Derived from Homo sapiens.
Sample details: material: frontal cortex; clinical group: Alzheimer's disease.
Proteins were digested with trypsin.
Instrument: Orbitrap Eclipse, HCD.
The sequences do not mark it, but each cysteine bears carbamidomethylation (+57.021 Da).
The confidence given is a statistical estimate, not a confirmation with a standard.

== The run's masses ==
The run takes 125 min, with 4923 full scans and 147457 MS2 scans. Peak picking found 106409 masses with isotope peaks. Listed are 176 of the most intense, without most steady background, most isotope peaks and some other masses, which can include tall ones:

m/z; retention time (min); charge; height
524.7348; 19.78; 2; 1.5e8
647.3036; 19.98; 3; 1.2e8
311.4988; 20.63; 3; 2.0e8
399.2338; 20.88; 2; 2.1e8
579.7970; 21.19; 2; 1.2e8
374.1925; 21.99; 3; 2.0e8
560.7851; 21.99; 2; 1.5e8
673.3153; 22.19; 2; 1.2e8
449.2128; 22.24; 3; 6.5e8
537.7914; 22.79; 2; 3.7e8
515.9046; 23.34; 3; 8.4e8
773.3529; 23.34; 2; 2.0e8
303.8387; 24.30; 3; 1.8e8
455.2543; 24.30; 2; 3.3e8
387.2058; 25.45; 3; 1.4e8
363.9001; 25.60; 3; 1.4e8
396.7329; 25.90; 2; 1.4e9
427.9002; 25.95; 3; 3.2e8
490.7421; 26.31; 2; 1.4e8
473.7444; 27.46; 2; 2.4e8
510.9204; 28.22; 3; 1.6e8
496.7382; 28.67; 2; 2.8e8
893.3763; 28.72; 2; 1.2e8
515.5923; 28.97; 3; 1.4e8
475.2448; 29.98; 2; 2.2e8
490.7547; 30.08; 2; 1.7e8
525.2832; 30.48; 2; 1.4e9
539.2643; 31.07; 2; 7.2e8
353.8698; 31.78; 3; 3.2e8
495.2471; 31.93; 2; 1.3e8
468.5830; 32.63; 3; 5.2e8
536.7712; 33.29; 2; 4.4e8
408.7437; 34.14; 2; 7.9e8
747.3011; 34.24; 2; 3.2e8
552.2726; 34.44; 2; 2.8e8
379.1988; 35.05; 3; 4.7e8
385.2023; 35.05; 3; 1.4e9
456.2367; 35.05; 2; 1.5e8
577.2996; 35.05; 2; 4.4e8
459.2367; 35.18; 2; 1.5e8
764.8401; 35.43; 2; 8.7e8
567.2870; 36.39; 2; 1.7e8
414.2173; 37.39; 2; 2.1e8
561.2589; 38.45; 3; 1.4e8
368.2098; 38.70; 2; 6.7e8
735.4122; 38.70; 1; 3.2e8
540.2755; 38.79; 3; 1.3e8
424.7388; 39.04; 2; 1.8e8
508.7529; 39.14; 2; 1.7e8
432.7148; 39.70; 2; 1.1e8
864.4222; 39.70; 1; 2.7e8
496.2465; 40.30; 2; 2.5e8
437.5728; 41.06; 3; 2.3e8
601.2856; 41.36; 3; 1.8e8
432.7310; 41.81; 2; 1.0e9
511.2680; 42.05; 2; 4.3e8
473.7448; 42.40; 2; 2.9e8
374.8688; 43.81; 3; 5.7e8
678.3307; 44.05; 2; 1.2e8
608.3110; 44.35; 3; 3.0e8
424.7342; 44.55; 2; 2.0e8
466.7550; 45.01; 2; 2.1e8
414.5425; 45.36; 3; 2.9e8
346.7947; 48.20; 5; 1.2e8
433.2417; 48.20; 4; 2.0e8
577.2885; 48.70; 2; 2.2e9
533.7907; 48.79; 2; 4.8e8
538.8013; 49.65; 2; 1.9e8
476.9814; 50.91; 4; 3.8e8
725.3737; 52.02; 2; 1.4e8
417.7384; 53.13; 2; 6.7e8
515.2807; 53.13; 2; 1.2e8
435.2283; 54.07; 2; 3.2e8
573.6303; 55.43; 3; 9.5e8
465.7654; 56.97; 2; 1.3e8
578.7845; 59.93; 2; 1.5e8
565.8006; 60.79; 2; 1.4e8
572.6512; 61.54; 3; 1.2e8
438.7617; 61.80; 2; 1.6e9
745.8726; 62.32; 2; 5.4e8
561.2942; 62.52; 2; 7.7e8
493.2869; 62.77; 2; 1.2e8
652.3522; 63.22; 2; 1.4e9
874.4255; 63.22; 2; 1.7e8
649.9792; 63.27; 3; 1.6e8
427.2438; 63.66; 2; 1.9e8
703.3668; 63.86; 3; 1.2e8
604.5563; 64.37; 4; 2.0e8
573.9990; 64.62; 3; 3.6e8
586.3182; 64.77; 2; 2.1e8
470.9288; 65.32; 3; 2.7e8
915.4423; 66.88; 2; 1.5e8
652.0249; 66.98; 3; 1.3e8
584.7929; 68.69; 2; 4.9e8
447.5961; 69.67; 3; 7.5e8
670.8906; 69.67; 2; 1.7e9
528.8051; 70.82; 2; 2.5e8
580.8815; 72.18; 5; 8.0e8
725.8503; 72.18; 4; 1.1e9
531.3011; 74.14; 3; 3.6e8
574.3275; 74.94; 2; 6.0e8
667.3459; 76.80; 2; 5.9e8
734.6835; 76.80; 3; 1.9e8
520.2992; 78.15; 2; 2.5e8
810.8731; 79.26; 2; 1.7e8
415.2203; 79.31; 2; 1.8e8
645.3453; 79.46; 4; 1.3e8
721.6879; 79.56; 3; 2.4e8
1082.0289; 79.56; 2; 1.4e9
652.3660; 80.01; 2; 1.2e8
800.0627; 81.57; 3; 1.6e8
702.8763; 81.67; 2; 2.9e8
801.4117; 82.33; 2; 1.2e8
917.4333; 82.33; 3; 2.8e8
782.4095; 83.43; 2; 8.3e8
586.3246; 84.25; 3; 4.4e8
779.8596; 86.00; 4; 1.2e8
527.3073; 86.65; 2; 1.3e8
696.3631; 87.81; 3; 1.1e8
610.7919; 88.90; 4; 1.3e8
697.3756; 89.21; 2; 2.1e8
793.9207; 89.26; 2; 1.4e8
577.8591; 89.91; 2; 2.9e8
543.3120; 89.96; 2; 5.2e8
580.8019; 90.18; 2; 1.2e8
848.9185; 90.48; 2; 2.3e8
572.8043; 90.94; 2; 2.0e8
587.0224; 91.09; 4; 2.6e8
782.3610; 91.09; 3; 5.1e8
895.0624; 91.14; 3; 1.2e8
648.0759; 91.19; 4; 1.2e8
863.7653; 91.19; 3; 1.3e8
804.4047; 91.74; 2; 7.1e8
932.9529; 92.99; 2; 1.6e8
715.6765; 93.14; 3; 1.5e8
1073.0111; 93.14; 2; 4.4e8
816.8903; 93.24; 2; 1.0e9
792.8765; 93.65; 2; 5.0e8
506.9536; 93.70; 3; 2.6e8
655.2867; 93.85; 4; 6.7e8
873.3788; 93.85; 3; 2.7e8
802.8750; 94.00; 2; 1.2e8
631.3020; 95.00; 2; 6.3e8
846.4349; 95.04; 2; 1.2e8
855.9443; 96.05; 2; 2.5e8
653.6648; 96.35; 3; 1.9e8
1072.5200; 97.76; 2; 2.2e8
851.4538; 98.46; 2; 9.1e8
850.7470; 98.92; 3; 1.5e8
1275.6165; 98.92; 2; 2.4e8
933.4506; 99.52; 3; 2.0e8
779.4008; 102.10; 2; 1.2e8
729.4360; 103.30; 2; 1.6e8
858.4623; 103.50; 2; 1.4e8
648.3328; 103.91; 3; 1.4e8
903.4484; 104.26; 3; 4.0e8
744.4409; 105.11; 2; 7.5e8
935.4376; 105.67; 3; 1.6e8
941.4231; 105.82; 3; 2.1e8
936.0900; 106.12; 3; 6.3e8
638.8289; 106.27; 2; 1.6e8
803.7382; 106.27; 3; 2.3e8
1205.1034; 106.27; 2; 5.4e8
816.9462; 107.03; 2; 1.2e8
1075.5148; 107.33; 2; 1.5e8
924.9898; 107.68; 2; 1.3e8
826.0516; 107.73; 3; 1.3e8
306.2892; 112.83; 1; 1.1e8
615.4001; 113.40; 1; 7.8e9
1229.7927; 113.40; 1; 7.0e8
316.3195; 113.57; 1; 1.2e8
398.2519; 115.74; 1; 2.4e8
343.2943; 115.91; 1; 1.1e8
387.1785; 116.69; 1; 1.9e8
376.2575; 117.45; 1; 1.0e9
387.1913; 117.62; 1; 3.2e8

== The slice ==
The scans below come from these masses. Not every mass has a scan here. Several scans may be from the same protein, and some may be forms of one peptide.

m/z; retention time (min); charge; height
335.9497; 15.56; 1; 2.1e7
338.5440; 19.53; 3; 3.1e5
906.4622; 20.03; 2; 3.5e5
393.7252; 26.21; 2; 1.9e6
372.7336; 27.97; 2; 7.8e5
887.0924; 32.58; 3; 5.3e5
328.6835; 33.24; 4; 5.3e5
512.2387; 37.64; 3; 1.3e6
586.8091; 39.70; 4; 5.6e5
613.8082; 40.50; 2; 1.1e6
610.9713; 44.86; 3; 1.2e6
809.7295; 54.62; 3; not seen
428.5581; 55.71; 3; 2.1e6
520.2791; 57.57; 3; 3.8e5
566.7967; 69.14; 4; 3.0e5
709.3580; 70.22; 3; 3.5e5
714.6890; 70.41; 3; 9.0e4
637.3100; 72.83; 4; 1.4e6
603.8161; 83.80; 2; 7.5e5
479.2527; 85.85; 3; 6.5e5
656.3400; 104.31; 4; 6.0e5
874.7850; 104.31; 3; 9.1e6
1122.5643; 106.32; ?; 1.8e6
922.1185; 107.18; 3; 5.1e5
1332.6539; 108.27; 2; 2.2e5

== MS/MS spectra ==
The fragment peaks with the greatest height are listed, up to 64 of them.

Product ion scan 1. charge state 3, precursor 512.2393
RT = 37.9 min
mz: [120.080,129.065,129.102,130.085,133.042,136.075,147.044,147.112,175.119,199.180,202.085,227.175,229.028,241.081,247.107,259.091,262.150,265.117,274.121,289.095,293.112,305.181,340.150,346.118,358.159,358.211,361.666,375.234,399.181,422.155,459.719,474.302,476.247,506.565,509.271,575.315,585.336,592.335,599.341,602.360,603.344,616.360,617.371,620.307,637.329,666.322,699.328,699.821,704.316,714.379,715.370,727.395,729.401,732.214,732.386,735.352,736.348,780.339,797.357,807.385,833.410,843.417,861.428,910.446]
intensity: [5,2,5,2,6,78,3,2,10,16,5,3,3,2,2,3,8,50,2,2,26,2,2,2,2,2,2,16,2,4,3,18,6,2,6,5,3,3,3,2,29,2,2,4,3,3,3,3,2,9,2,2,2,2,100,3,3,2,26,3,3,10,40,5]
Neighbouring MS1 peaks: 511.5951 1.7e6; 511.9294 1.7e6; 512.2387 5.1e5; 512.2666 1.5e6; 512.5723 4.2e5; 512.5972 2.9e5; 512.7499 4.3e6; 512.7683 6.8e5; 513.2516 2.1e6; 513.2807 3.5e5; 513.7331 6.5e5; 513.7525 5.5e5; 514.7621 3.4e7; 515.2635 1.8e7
Candidate: HDREPSFNETFR [90%]
Peak annotations:
- F immonium, 120.080
- y1, 175.119
- b6^2, 361.666
- precursor-NH3^3, 506.565
- y5, 666.322
- y11^2, 699.328
- b6-H2O, 704.316
Likely interfering peptide: IICQGFTGK (2+), giving y1 147.112, b2 227.175, y3 305.181, y5 509.271, y6 637.329, y7 797.357, y8 910.446

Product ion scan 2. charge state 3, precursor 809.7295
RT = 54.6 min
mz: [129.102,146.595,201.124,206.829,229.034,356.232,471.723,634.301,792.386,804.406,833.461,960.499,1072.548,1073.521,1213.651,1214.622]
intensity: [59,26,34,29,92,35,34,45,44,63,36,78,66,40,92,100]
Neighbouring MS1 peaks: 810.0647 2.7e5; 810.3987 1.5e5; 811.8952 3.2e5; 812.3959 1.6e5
Candidate: M[+15.9949]GQN[+0.9840]GQEPVKQPGVGVGLADTEAK [55%]; or something else [45%]
Peak annotations:
- y1-H2O, 129.102
- y2-NH3, 201.124
- y6, 634.301
- y8, 804.406
- y17^2, 833.461
- y10, 960.499
- y13, 1213.651

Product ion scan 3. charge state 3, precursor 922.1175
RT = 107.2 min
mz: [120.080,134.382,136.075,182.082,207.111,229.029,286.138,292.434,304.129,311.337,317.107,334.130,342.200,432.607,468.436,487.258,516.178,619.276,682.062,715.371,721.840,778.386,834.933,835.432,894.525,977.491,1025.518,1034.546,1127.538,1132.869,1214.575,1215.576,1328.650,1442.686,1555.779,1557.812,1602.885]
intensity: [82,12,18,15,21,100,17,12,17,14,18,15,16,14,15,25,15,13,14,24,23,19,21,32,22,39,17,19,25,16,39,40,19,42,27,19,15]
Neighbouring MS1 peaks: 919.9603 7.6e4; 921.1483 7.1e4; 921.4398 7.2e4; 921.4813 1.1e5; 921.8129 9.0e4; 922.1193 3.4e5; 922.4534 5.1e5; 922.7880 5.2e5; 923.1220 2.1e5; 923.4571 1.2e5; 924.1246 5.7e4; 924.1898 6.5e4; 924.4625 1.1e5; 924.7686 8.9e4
Candidate: FSSNDFLGEVLIDLSSTSHLDNTPR [90%]
Peak annotations:
- F immonium, 120.080
- a2, 207.111
- int GEV, 286.138
- b3-H2O, 304.129
- int SND, 317.107
- int EVL, 342.200
- y4, 487.258
- y6, 715.371
- y13^2, 721.840
- y14^2, 778.386
- y15^2, 834.933
- y15^2+i, 835.432
- y18^2, 977.491
- y19-NH3^2, 1025.518
- y10, 1127.538
- y11, 1214.575
- y11+i, 1215.576
- y13, 1442.686
- y14, 1555.779

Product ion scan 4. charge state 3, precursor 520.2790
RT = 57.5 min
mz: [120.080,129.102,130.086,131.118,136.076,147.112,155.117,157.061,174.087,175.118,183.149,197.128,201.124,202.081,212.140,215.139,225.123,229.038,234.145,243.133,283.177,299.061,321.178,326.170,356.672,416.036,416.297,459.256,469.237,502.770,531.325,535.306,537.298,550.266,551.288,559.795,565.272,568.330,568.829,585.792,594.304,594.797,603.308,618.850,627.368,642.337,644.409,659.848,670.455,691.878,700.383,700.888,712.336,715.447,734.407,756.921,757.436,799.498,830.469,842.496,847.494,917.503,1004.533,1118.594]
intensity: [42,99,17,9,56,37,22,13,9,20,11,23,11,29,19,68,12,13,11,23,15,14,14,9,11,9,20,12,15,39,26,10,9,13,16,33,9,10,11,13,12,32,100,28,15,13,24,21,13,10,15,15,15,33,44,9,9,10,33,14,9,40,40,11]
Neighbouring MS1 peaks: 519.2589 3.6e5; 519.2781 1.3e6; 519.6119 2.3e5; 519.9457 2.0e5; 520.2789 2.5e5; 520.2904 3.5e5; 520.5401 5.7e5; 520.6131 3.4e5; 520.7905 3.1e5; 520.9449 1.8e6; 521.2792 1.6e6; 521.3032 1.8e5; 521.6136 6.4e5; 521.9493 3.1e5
Candidate: FKSPDHLPDLYVK [90%]
Peak annotations:
- F immonium, 120.080
- y1-H2O, 129.102
- y1-NH3, 130.086
- Y immonium, 136.076
- y1, 147.112
- b6^2, 356.672
- y11^2, 642.337
- b6, 712.336
- y6, 734.407
- y7-NH3, 830.469
- y7, 847.494

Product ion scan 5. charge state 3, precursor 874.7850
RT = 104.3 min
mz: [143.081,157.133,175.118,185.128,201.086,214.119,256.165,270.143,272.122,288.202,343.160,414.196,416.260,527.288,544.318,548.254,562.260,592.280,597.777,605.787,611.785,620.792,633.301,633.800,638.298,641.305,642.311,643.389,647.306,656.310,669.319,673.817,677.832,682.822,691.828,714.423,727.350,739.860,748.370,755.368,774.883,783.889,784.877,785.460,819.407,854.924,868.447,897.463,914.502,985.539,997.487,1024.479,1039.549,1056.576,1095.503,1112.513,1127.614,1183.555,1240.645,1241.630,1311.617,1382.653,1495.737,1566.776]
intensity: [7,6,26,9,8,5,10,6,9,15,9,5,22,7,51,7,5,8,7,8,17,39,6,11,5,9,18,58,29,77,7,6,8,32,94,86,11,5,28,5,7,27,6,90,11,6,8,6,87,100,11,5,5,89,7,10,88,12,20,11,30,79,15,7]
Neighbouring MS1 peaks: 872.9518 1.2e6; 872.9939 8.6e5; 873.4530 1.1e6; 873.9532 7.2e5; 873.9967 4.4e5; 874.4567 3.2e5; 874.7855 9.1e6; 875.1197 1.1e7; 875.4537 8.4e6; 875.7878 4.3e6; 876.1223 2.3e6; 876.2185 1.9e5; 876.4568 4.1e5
Candidate: TSVTQTHLEDAGAAIAAAEAAVQQLR [99%]
Peak annotations:
- int AA, 143.081
- int AI-CO, 157.133
- y1, 175.118
- int AI, 185.128
- int AE, 201.086
- int AAA, 214.119
- int AAI, 256.165
- b3-H2O, 270.143
- int AAE, 272.122
- y2, 288.202
- int AAAE, 343.160
- y3, 416.260
- y4-NH3, 527.288
- y4, 544.318
- b10-NH3^2, 548.254
- b11^2, 592.280
- b12-H2O^2, 611.785
- b12^2, 620.792
- y5, 643.389
- b13-H2O^2, 647.306
- b13^2, 656.310
- b14-H2O^2, 682.822
- b14^2, 691.828
- y6, 714.423
- b15-NH3^2, 739.860
- b15^2, 748.370
- b7, 755.368
- b16-H2O^2, 774.883
- b16^2, 783.889
- y7, 785.460
- b17^2, 819.407
- b18^2, 854.924
- b8, 868.447
- y8, 914.502
- y9, 985.539
- b9, 997.487
- y10-NH3, 1039.549
- y10, 1056.576
- b10, 1112.513
- y11, 1127.614
- b11, 1183.555
- b13, 1311.617
- b14, 1382.653
- b15, 1495.737
- b16, 1566.776

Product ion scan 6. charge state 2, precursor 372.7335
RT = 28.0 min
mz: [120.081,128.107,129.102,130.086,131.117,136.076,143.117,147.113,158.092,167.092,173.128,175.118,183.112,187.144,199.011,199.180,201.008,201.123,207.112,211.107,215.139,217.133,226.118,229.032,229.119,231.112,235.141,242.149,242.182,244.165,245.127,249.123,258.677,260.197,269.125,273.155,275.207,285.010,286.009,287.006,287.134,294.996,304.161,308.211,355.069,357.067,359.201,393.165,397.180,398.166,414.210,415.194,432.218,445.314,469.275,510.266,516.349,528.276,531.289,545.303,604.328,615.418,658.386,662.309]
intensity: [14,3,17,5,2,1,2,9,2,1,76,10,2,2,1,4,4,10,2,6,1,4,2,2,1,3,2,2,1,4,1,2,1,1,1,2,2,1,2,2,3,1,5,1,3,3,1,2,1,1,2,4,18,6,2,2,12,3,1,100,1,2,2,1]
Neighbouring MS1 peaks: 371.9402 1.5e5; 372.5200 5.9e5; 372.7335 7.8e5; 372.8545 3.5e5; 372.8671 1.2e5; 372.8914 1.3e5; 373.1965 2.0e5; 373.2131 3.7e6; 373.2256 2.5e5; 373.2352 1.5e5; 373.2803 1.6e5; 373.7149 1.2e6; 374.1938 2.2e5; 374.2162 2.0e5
Candidate: [+42.0106]-SVAGLKK [90%]
Peak annotations:
- y1-H2O, 129.102
- y1-NH3, 130.086
- y1, 147.113
- a2, 201.123
- b2-H2O, 211.107
- b2, 229.119
- y5^2, 258.677
- y2, 275.207
- y6^2, 308.211
- y4, 445.314
- y5, 516.349
- y6, 615.418

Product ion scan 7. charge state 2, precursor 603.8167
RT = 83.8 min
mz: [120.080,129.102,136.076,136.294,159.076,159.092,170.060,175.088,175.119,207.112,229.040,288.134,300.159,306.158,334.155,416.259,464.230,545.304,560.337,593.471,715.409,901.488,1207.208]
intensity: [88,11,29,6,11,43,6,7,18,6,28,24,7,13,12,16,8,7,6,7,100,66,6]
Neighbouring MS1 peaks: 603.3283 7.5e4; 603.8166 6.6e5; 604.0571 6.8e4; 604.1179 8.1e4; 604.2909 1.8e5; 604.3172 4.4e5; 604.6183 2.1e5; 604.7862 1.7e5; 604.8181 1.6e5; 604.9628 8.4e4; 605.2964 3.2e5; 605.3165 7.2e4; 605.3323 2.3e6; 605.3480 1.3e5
Candidate: ASFWLGELQR [99%]
Peak annotations:
- F immonium, 120.080
- b2, 159.076
- W immonium, 159.092
- y1, 175.119
- b3-H2O, 288.134
- int FW-CO, 306.158
- int FW, 334.155
- y3, 416.259
- y4, 545.304
- y6, 715.409
- y7, 901.488

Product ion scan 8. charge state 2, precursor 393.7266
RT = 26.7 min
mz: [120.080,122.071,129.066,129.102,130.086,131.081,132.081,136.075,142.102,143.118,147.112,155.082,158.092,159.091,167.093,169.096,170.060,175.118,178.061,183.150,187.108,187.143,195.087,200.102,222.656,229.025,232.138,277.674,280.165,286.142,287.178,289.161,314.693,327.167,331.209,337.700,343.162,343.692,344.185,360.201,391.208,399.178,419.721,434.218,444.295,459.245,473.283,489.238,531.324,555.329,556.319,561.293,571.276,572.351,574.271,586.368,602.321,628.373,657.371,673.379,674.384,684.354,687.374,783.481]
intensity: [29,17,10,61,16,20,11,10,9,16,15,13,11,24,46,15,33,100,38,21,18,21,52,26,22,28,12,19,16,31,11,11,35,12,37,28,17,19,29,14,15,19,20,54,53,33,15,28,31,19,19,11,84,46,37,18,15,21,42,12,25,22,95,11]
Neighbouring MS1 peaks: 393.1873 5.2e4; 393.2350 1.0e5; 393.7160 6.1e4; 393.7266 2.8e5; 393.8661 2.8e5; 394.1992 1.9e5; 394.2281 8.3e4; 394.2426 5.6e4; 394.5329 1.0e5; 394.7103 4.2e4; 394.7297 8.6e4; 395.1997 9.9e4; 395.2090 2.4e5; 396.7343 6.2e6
Candidate: VDQIVGR [99%]
Peak annotations:
- y1-NH3, 158.092
- y1, 175.118
- a2, 187.108
- y2, 232.138
- y3, 331.209
- b3, 343.162
- y4, 444.295
- y5-NH3, 555.329
- y5, 572.351
- y6, 687.374

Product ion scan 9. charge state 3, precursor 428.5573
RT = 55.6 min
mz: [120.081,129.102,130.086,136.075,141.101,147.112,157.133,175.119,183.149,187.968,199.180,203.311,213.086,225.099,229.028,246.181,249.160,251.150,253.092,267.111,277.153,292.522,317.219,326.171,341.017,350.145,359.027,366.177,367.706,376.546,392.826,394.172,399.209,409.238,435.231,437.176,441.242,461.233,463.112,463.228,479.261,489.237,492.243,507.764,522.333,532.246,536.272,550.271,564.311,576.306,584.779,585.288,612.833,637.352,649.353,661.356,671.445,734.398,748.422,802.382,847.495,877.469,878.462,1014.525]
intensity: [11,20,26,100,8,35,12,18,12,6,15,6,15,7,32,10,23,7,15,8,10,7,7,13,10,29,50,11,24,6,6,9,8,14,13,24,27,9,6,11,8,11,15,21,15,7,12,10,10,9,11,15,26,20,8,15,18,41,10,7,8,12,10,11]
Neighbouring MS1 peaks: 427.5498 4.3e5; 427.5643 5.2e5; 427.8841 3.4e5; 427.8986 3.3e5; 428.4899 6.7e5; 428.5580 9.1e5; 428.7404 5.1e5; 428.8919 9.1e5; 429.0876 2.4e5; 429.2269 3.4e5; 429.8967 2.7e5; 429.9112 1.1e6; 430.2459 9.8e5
Compared with scan 4, this peptide measures about 275.17 Da lighter. The peaks in common include that scan's y1, y6 and y7. Moved by the same mass: scan 4's b6 to 437.176 (b4 here).
Candidate: SPDHLPDLYVK [99%]
Peak annotations:
- y1-H2O, 129.102
- y1-NH3, 130.086
- Y immonium, 136.075
- y1, 147.112
- y2, 246.181
- int LPD, 326.171
- int PDH, 350.145
- int DHL, 366.177
- y6^2, 367.706
- y3, 409.238
- b4, 437.176
- int PDHL, 463.228
- y4, 522.333
- b5-H2O, 532.246
- b5, 550.271
- y5, 637.352
- y6, 734.398
- y7, 847.495

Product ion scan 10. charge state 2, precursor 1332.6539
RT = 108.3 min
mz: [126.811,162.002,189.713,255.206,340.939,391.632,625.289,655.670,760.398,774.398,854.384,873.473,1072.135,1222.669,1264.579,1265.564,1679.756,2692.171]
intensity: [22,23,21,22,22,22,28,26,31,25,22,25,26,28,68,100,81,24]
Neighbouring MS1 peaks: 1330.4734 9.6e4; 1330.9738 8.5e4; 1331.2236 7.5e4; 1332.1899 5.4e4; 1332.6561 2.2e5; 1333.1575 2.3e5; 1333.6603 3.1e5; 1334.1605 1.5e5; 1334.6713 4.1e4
Candidate: AFVDVDLLLGEIDPDQADITYEGR [60%]; or something else [40%]
Peak annotations:
- y5, 625.289
- b7, 760.398
- b8, 873.473
- y11, 1264.579

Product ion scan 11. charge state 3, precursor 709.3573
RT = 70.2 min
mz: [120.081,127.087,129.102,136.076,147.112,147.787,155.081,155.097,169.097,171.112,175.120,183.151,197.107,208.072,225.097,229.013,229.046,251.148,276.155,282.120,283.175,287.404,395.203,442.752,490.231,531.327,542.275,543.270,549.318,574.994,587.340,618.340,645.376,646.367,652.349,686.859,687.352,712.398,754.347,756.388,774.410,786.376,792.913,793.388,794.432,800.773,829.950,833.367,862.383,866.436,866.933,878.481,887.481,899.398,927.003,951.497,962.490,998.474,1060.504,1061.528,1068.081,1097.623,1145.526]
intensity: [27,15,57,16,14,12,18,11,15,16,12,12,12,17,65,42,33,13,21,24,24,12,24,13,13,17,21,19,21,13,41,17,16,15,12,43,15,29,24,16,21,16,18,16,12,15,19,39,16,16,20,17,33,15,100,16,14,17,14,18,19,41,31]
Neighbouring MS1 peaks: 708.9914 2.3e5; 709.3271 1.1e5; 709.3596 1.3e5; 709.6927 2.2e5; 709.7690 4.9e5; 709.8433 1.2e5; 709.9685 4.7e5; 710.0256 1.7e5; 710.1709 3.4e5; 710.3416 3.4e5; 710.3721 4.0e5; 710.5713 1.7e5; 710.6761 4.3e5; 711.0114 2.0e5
Candidate: SHGIFPDPSKDMQVPTIEK [90%]
Peak annotations:
- F immonium, 120.081
- y1-H2O, 129.102
- y1, 147.112
- a2, 197.107
- b2, 225.097
- y2, 276.155
- b3, 282.120
- b4, 395.203
- b5, 542.275
- y5, 587.340
- y12^2, 686.859
- b7, 754.347
- y14^2, 792.913
- y15^2, 866.436
- y15^2+i, 866.933
- y17^2, 951.497

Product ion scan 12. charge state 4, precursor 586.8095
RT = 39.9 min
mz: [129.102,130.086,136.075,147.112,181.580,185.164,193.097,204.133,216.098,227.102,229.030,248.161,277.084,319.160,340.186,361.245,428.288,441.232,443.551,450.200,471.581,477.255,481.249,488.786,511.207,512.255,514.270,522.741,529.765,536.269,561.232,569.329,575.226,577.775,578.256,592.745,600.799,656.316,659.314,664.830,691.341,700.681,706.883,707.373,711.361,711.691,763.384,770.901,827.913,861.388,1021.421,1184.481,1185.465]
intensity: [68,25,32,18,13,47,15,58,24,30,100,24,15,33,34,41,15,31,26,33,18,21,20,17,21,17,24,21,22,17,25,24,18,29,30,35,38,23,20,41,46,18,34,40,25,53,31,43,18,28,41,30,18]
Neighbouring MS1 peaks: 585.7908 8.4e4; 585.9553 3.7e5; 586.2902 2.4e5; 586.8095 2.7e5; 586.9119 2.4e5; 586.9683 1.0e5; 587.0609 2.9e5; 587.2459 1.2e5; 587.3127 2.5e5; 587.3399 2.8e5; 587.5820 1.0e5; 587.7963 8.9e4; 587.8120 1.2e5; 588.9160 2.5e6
Candidate: LVHSRPLSQHQEQIIQMN[+0.9840]GK [99%]
Peak annotations:
- y1-H2O, 129.102
- y1-NH3, 130.086
- y1, 147.112
- a2, 185.164
- y2, 204.133
- y3, 319.160
- y4, 450.200
- b12^3, 471.581
- b13^3, 514.270
- y5-NH3, 561.232
- y5, 578.256
- y6, 691.341
- y18^3, 711.361
- y18^3+i, 711.691
- b13^2, 770.901
- y14^2, 827.913

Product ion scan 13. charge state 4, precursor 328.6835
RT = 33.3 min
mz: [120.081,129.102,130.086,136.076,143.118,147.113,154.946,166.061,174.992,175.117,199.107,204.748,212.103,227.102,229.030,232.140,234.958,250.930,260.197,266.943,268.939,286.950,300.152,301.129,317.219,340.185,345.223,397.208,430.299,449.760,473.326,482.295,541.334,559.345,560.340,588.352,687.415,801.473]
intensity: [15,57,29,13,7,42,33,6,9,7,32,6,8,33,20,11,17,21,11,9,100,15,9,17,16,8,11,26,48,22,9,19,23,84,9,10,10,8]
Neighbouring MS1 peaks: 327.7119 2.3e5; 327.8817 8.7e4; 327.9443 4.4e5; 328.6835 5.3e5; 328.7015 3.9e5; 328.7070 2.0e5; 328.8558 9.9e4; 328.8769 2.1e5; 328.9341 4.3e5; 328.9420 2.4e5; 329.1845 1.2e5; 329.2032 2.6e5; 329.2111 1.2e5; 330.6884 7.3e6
Candidate: IYHPNVDKLGR [90%]
Peak annotations:
- Y immonium, 136.076
- y1, 175.117
- y2, 232.140
- y3, 345.223
- y8^2, 449.760
- y4, 473.326
- y5, 588.352
- y6, 687.415
- y7, 801.473

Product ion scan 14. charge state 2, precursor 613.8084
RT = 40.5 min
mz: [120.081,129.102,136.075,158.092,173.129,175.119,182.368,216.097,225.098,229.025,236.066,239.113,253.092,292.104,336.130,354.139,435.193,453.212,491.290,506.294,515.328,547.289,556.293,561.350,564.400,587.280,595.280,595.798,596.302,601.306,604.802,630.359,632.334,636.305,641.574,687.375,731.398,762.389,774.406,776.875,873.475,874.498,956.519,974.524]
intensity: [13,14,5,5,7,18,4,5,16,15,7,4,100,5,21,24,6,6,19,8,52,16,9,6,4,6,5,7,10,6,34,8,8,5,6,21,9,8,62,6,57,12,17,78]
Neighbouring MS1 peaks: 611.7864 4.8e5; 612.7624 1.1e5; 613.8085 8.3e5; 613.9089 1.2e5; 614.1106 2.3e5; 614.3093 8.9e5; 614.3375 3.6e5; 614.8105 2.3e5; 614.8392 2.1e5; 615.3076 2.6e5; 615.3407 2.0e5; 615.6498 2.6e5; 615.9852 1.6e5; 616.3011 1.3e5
Candidate: DHTVSGN[+0.9840]GLGIR [99%]
Peak annotations:
- y1-NH3, 158.092
- y1, 175.119
- a2, 225.098
- int HT, 239.113
- b2, 253.092
- b3-H2O, 336.130
- b3, 354.139
- b4-H2O, 435.193
- b4, 453.212
- y5, 515.328
- y11-H2O^2, 547.289
- y11^2, 556.293
- precursor-H2O^2, 604.802
- y6, 630.359
- y7, 687.375
- y8, 774.406
- y9, 873.475
- y10-H2O, 956.519
- y10, 974.524

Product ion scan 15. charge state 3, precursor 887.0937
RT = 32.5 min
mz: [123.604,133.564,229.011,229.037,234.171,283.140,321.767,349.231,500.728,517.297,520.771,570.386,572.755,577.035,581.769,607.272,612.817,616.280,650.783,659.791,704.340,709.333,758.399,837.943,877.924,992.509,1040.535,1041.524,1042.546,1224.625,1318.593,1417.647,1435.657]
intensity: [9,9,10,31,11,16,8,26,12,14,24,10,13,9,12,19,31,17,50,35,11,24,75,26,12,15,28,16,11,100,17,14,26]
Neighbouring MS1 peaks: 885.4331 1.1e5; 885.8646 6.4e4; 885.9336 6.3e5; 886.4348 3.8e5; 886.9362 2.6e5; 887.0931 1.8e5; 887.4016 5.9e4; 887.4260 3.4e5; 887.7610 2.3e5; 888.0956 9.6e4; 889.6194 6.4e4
Candidate: GSHVHSGPTSAGSSSVPSPGQPGSPSVSK [60%]; or something else [40%]
Peak annotations:
- int PGQ, 283.140
- b11-H2O^2, 500.728
- y5, 517.297
- y11^2, 520.771
- b13-H2O^2, 572.755
- b13^2, 581.769
- y13^2, 612.817
- b14-H2O^2, 616.280
- b15-H2O^2, 659.791
- b16-H2O^2, 709.333
- y8, 758.399
- y11, 1040.535
- y13, 1224.625
- b15-H2O, 1318.593
- b16-H2O, 1417.647
- b16, 1435.657

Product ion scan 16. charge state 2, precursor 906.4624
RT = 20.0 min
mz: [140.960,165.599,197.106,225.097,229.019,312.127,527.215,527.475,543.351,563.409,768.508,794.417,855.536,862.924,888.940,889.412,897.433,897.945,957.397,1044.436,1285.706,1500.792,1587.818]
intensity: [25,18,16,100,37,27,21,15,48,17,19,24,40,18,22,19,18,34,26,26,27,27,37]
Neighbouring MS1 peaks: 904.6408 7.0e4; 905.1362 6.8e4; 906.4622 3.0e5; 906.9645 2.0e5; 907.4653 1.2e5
Candidate: SHSSQSSQQSPKPSVIK [90%]
Peak annotations:
- a2, 197.106
- b2, 225.097
- b3, 312.127
- b5, 527.215
- y5, 543.351
- y7, 768.508
- y15^2, 794.417
- y8, 855.536
- precursor-NH3^2, 897.945
- b9, 957.397
- b10, 1044.436
- y12, 1285.706
- y14, 1500.792
- y15, 1587.818

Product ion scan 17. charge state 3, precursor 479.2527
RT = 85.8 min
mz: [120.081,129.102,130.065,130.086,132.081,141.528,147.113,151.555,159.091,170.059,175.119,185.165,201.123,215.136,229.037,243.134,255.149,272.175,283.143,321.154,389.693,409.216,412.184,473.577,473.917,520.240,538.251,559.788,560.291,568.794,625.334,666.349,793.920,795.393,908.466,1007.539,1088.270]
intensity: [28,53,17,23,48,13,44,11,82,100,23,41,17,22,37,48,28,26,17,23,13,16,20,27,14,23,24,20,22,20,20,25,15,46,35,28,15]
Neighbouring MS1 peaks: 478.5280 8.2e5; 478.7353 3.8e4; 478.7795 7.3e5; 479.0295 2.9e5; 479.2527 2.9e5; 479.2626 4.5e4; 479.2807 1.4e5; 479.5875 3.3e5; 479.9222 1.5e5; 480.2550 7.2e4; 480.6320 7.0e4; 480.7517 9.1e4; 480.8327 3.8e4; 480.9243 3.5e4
Candidate: WLEVLEKEFDK [99%]
Peak annotations:
- F immonium, 120.081
- y1-H2O, 129.102
- y1-NH3, 130.086
- y1, 147.113
- W immonium, 159.091
- int LE, 243.134
- a2, 272.175
- y3, 409.216
- precursor-NH3^3, 473.577
- y4-H2O, 520.240
- y4, 538.251
- y9-H2O^2, 559.788
- y9-NH3^2, 560.291
- y9^2, 568.794
- y10^2, 625.334
- y5, 666.349
- y6, 795.393
- y7, 908.466
- y8, 1007.539

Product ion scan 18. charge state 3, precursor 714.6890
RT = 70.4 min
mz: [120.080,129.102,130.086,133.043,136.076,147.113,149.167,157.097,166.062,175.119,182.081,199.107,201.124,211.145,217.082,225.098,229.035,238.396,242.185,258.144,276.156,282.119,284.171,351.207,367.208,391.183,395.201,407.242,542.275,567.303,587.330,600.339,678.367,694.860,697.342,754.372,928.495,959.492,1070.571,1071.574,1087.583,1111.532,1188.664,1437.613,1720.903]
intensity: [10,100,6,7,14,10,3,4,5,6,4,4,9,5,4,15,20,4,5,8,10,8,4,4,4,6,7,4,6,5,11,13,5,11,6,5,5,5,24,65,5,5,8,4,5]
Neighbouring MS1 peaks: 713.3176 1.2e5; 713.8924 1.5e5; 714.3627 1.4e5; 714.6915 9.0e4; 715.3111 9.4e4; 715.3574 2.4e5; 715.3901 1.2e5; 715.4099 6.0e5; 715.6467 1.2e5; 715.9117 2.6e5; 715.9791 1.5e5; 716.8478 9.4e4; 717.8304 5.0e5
Against scan 11, the neutral mass is about 16.00 Da heavier. Shared peaks include scan 11's b2, b3, b4, b5, y1, y2 and y5. Shifted by that mass, divided by the ion's charge: that scan's y12^2 to 694.860, y17^2 to 959.492.
Candidate: SHGIFPDPSKDM[+15.9949]QVPTIEK [90%]
Peak annotations:
- F immonium, 120.080
- y1-H2O, 129.102
- y1-NH3, 130.086
- y1, 147.113
- b2, 225.098
- y2-H2O, 258.144
- y2, 276.156
- b3, 282.119
- a4, 367.208
- b4, 395.201
- b5, 542.275
- y5, 587.330
- y12^2, 694.860
- y17^2, 959.492

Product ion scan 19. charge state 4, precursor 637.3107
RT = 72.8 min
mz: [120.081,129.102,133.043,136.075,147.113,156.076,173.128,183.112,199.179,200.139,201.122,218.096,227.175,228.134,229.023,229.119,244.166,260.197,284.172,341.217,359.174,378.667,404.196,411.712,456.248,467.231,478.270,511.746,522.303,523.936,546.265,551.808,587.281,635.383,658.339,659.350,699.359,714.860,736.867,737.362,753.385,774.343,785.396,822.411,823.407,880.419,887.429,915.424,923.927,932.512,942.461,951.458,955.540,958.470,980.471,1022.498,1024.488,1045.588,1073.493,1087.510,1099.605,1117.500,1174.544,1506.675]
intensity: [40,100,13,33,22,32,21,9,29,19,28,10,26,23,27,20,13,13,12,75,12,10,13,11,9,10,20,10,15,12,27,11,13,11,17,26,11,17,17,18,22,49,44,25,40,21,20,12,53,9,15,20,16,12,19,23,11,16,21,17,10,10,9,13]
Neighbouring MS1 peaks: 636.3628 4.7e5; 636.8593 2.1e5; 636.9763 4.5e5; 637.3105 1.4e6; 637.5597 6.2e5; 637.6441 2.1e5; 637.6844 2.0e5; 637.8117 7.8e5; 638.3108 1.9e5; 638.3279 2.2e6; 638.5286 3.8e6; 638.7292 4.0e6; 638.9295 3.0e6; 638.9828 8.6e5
Candidate: LDLNMLSDSENSQHLELHEPPK [90%]
Peak annotations:
- y1-H2O, 129.102
- y1, 147.113
- a2, 201.122
- b2, 229.119
- y2, 244.166
- y3, 341.217
- int LNM, 359.174
- b4, 456.248
- b5, 587.281
- y12^2, 714.860
- y15^2, 880.419
- y16-NH3^2, 915.424
- y16^2, 923.927
- y17^2, 980.471
- y9, 1099.605

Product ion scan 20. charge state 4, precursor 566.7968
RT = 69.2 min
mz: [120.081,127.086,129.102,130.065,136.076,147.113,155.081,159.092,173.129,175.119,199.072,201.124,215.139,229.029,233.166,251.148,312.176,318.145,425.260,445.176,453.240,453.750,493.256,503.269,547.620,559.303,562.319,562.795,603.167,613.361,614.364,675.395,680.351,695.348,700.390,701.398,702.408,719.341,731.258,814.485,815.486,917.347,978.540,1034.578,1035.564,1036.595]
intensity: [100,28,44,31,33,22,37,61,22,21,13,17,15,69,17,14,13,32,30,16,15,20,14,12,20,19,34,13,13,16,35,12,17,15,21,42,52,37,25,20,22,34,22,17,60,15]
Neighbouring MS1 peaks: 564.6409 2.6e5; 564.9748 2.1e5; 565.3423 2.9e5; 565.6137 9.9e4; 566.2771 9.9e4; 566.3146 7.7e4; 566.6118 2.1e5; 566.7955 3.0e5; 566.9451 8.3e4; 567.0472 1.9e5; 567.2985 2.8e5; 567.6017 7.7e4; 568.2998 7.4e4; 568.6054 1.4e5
Candidate: GPAHDKLWNQLEAEIHLHR [99%]
Peak annotations:
- a2, 127.086
- b2, 155.081
- W immonium, 159.092
- y1, 175.119
- y2, 312.176
- y3, 425.260
- b8^2, 453.240
- y9^2, 559.303
- y4, 562.319
- y5, 675.395
- y11^2, 680.351
- b12^2, 695.348

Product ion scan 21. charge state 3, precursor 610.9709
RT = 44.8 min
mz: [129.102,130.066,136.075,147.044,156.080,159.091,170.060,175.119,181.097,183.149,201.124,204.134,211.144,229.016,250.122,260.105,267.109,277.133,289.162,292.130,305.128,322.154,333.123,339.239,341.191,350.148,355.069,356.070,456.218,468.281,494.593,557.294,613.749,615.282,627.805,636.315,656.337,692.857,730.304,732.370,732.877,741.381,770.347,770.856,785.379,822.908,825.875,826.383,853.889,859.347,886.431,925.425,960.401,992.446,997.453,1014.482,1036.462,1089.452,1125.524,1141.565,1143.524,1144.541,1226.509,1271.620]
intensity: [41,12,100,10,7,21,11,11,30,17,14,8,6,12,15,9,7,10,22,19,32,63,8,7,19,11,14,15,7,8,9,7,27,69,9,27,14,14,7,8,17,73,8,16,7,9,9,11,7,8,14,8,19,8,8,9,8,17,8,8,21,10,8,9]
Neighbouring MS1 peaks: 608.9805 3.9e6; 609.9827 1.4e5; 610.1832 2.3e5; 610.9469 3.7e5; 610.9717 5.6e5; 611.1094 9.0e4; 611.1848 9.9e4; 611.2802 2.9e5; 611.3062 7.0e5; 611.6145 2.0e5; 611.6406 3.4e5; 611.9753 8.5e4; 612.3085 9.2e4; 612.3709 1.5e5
Candidate: WYPLKEQTESIDHGK [99%]
Peak annotations:
- y1-H2O, 129.102
- Y immonium, 136.075
- W immonium, 159.091
- int PL-CO, 183.149
- int SI, 201.124
- y2, 204.134
- int PL, 211.144
- a2, 322.154
- int PLK, 339.239
- y3, 341.191
- b2, 350.148
- y4, 456.218
- int PLKE, 468.281
- y13^3, 494.593
- y11-NH3^2, 627.805
- y11^2, 636.315
- y6, 656.337
- y12^2, 692.857
- y13-H2O^2, 732.370
- y13-NH3^2, 732.877
- y13^2, 741.381
- y7, 785.379
- y14^2, 822.908
- y8, 886.431
- y9-NH3, 997.453
- y9, 1014.482
- y10-H2O, 1125.524
- y10, 1143.524
- y11, 1271.620
Likely interfering peptide: YQLSIHETEDPNDNR (3+), giving y1 175.119, y2 289.162, b2 292.130, y5 615.282, y7 859.347, y8 960.401, y10 1226.509

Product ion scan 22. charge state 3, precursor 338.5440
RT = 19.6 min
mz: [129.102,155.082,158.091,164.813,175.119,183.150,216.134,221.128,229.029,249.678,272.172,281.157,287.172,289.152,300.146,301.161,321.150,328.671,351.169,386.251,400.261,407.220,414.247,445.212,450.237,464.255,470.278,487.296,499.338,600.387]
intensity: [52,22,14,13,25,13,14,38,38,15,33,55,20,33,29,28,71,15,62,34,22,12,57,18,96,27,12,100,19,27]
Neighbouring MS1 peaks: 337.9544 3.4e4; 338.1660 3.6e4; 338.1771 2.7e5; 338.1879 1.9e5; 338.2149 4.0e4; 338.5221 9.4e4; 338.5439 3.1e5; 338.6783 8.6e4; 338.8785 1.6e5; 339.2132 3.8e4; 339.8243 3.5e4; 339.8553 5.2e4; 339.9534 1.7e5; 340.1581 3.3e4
Candidate: RGSILSKPR [99%]
Peak annotations:
- y1-NH3, 158.091
- y1, 175.119
- y2, 272.172
- b3, 301.161
- a4, 386.251
- y3, 400.261
- b4, 414.247
- y4-NH3, 470.278
- y4, 487.296
- y5, 600.387

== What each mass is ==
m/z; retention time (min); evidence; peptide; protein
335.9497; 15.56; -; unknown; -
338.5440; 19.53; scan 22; RGSILSKPR; KCNQ2
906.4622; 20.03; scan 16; SHSSQSSQQSPKPSVIK; PCLO
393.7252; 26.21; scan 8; VDQIVGR; KCNQ2 (or a close relative)
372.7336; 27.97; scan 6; [+42.0106]-SVAGLKK; SH3GL2 (or a close relative)
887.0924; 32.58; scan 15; GSHVHSGPTSAGSSSVPSPGQPGSPSVSK (uncertain); PCLO, if the peptide is right
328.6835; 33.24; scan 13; IYHPNVDKLGR; UBE2N
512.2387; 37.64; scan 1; HDREPSFNETFR; PCLO
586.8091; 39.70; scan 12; LVHSRPLSQHQEQIIQMN[+0.9840]GK; PCLO
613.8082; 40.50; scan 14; DHTVSGN[+0.9840]GLGIR; PCLO
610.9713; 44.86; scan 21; WYPLKEQTESIDHGK; PCLO
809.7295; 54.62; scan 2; M[+15.9949]GQN[+0.9840]GQEPVKQPGVGVGLADTEAK (uncertain); PCLO, if the peptide is right
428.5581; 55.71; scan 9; SPDHLPDLYVK; PCLO
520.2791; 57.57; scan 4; FKSPDHLPDLYVK; PCLO
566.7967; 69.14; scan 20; GPAHDKLWNQLEAEIHLHR; GOPC
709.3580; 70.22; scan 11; SHGIFPDPSKDMQVPTIEK; PCLO
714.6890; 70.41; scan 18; SHGIFPDPSKDM[+15.9949]QVPTIEK; PCLO
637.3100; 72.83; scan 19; LDLNMLSDSENSQHLELHEPPK; PCLO
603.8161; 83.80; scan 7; ASFWLGELQR; TNPO3
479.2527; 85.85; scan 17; WLEVLEKEFDK; GOPC
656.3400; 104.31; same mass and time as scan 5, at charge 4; TSVTQTHLEDAGAAIAAAEAAVQQLR; PCLO
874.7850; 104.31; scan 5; TSVTQTHLEDAGAAIAAAEAAVQQLR; PCLO
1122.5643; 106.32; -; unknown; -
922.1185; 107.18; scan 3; FSSNDFLGEVLIDLSSTSHLDNTPR; PCLO
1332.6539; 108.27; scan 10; AFVDVDLLLGEIDPDQADITYEGR (uncertain); GOPC, if the peptide is right

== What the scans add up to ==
- Scans 1, 3, 4, 5, 9, 11, 12, 14, 16, 18, 19 and 21: 11 peptides of Protein piccolo (PCLO, Q9Y6V0). These scans cover residues 4467-4486, 4505-4516, 4588-4609, 4797-4853, 4856-4874, 4902-4927, 5040-5052 and 5074-5085 of its 5142 residues. Scans 2 and 15 may belong here too.
- Scans 8 and 22: 2 peptides of Potassium voltage-gated channel subfamily KQT member 2 (KCNQ2, O43526). These scans cover residues 50-58 and 589-595 of its 872 residues. 1 of the peptides could also come from a close relative.
- Scans 17 and 20: 2 peptides of Golgi-associated PDZ and coiled-coil motif-containing protein (GOPC, Q9HD26). These scans cover residues 33-43 and 230-248 of its 462 residues. Scan 10 may belong here too.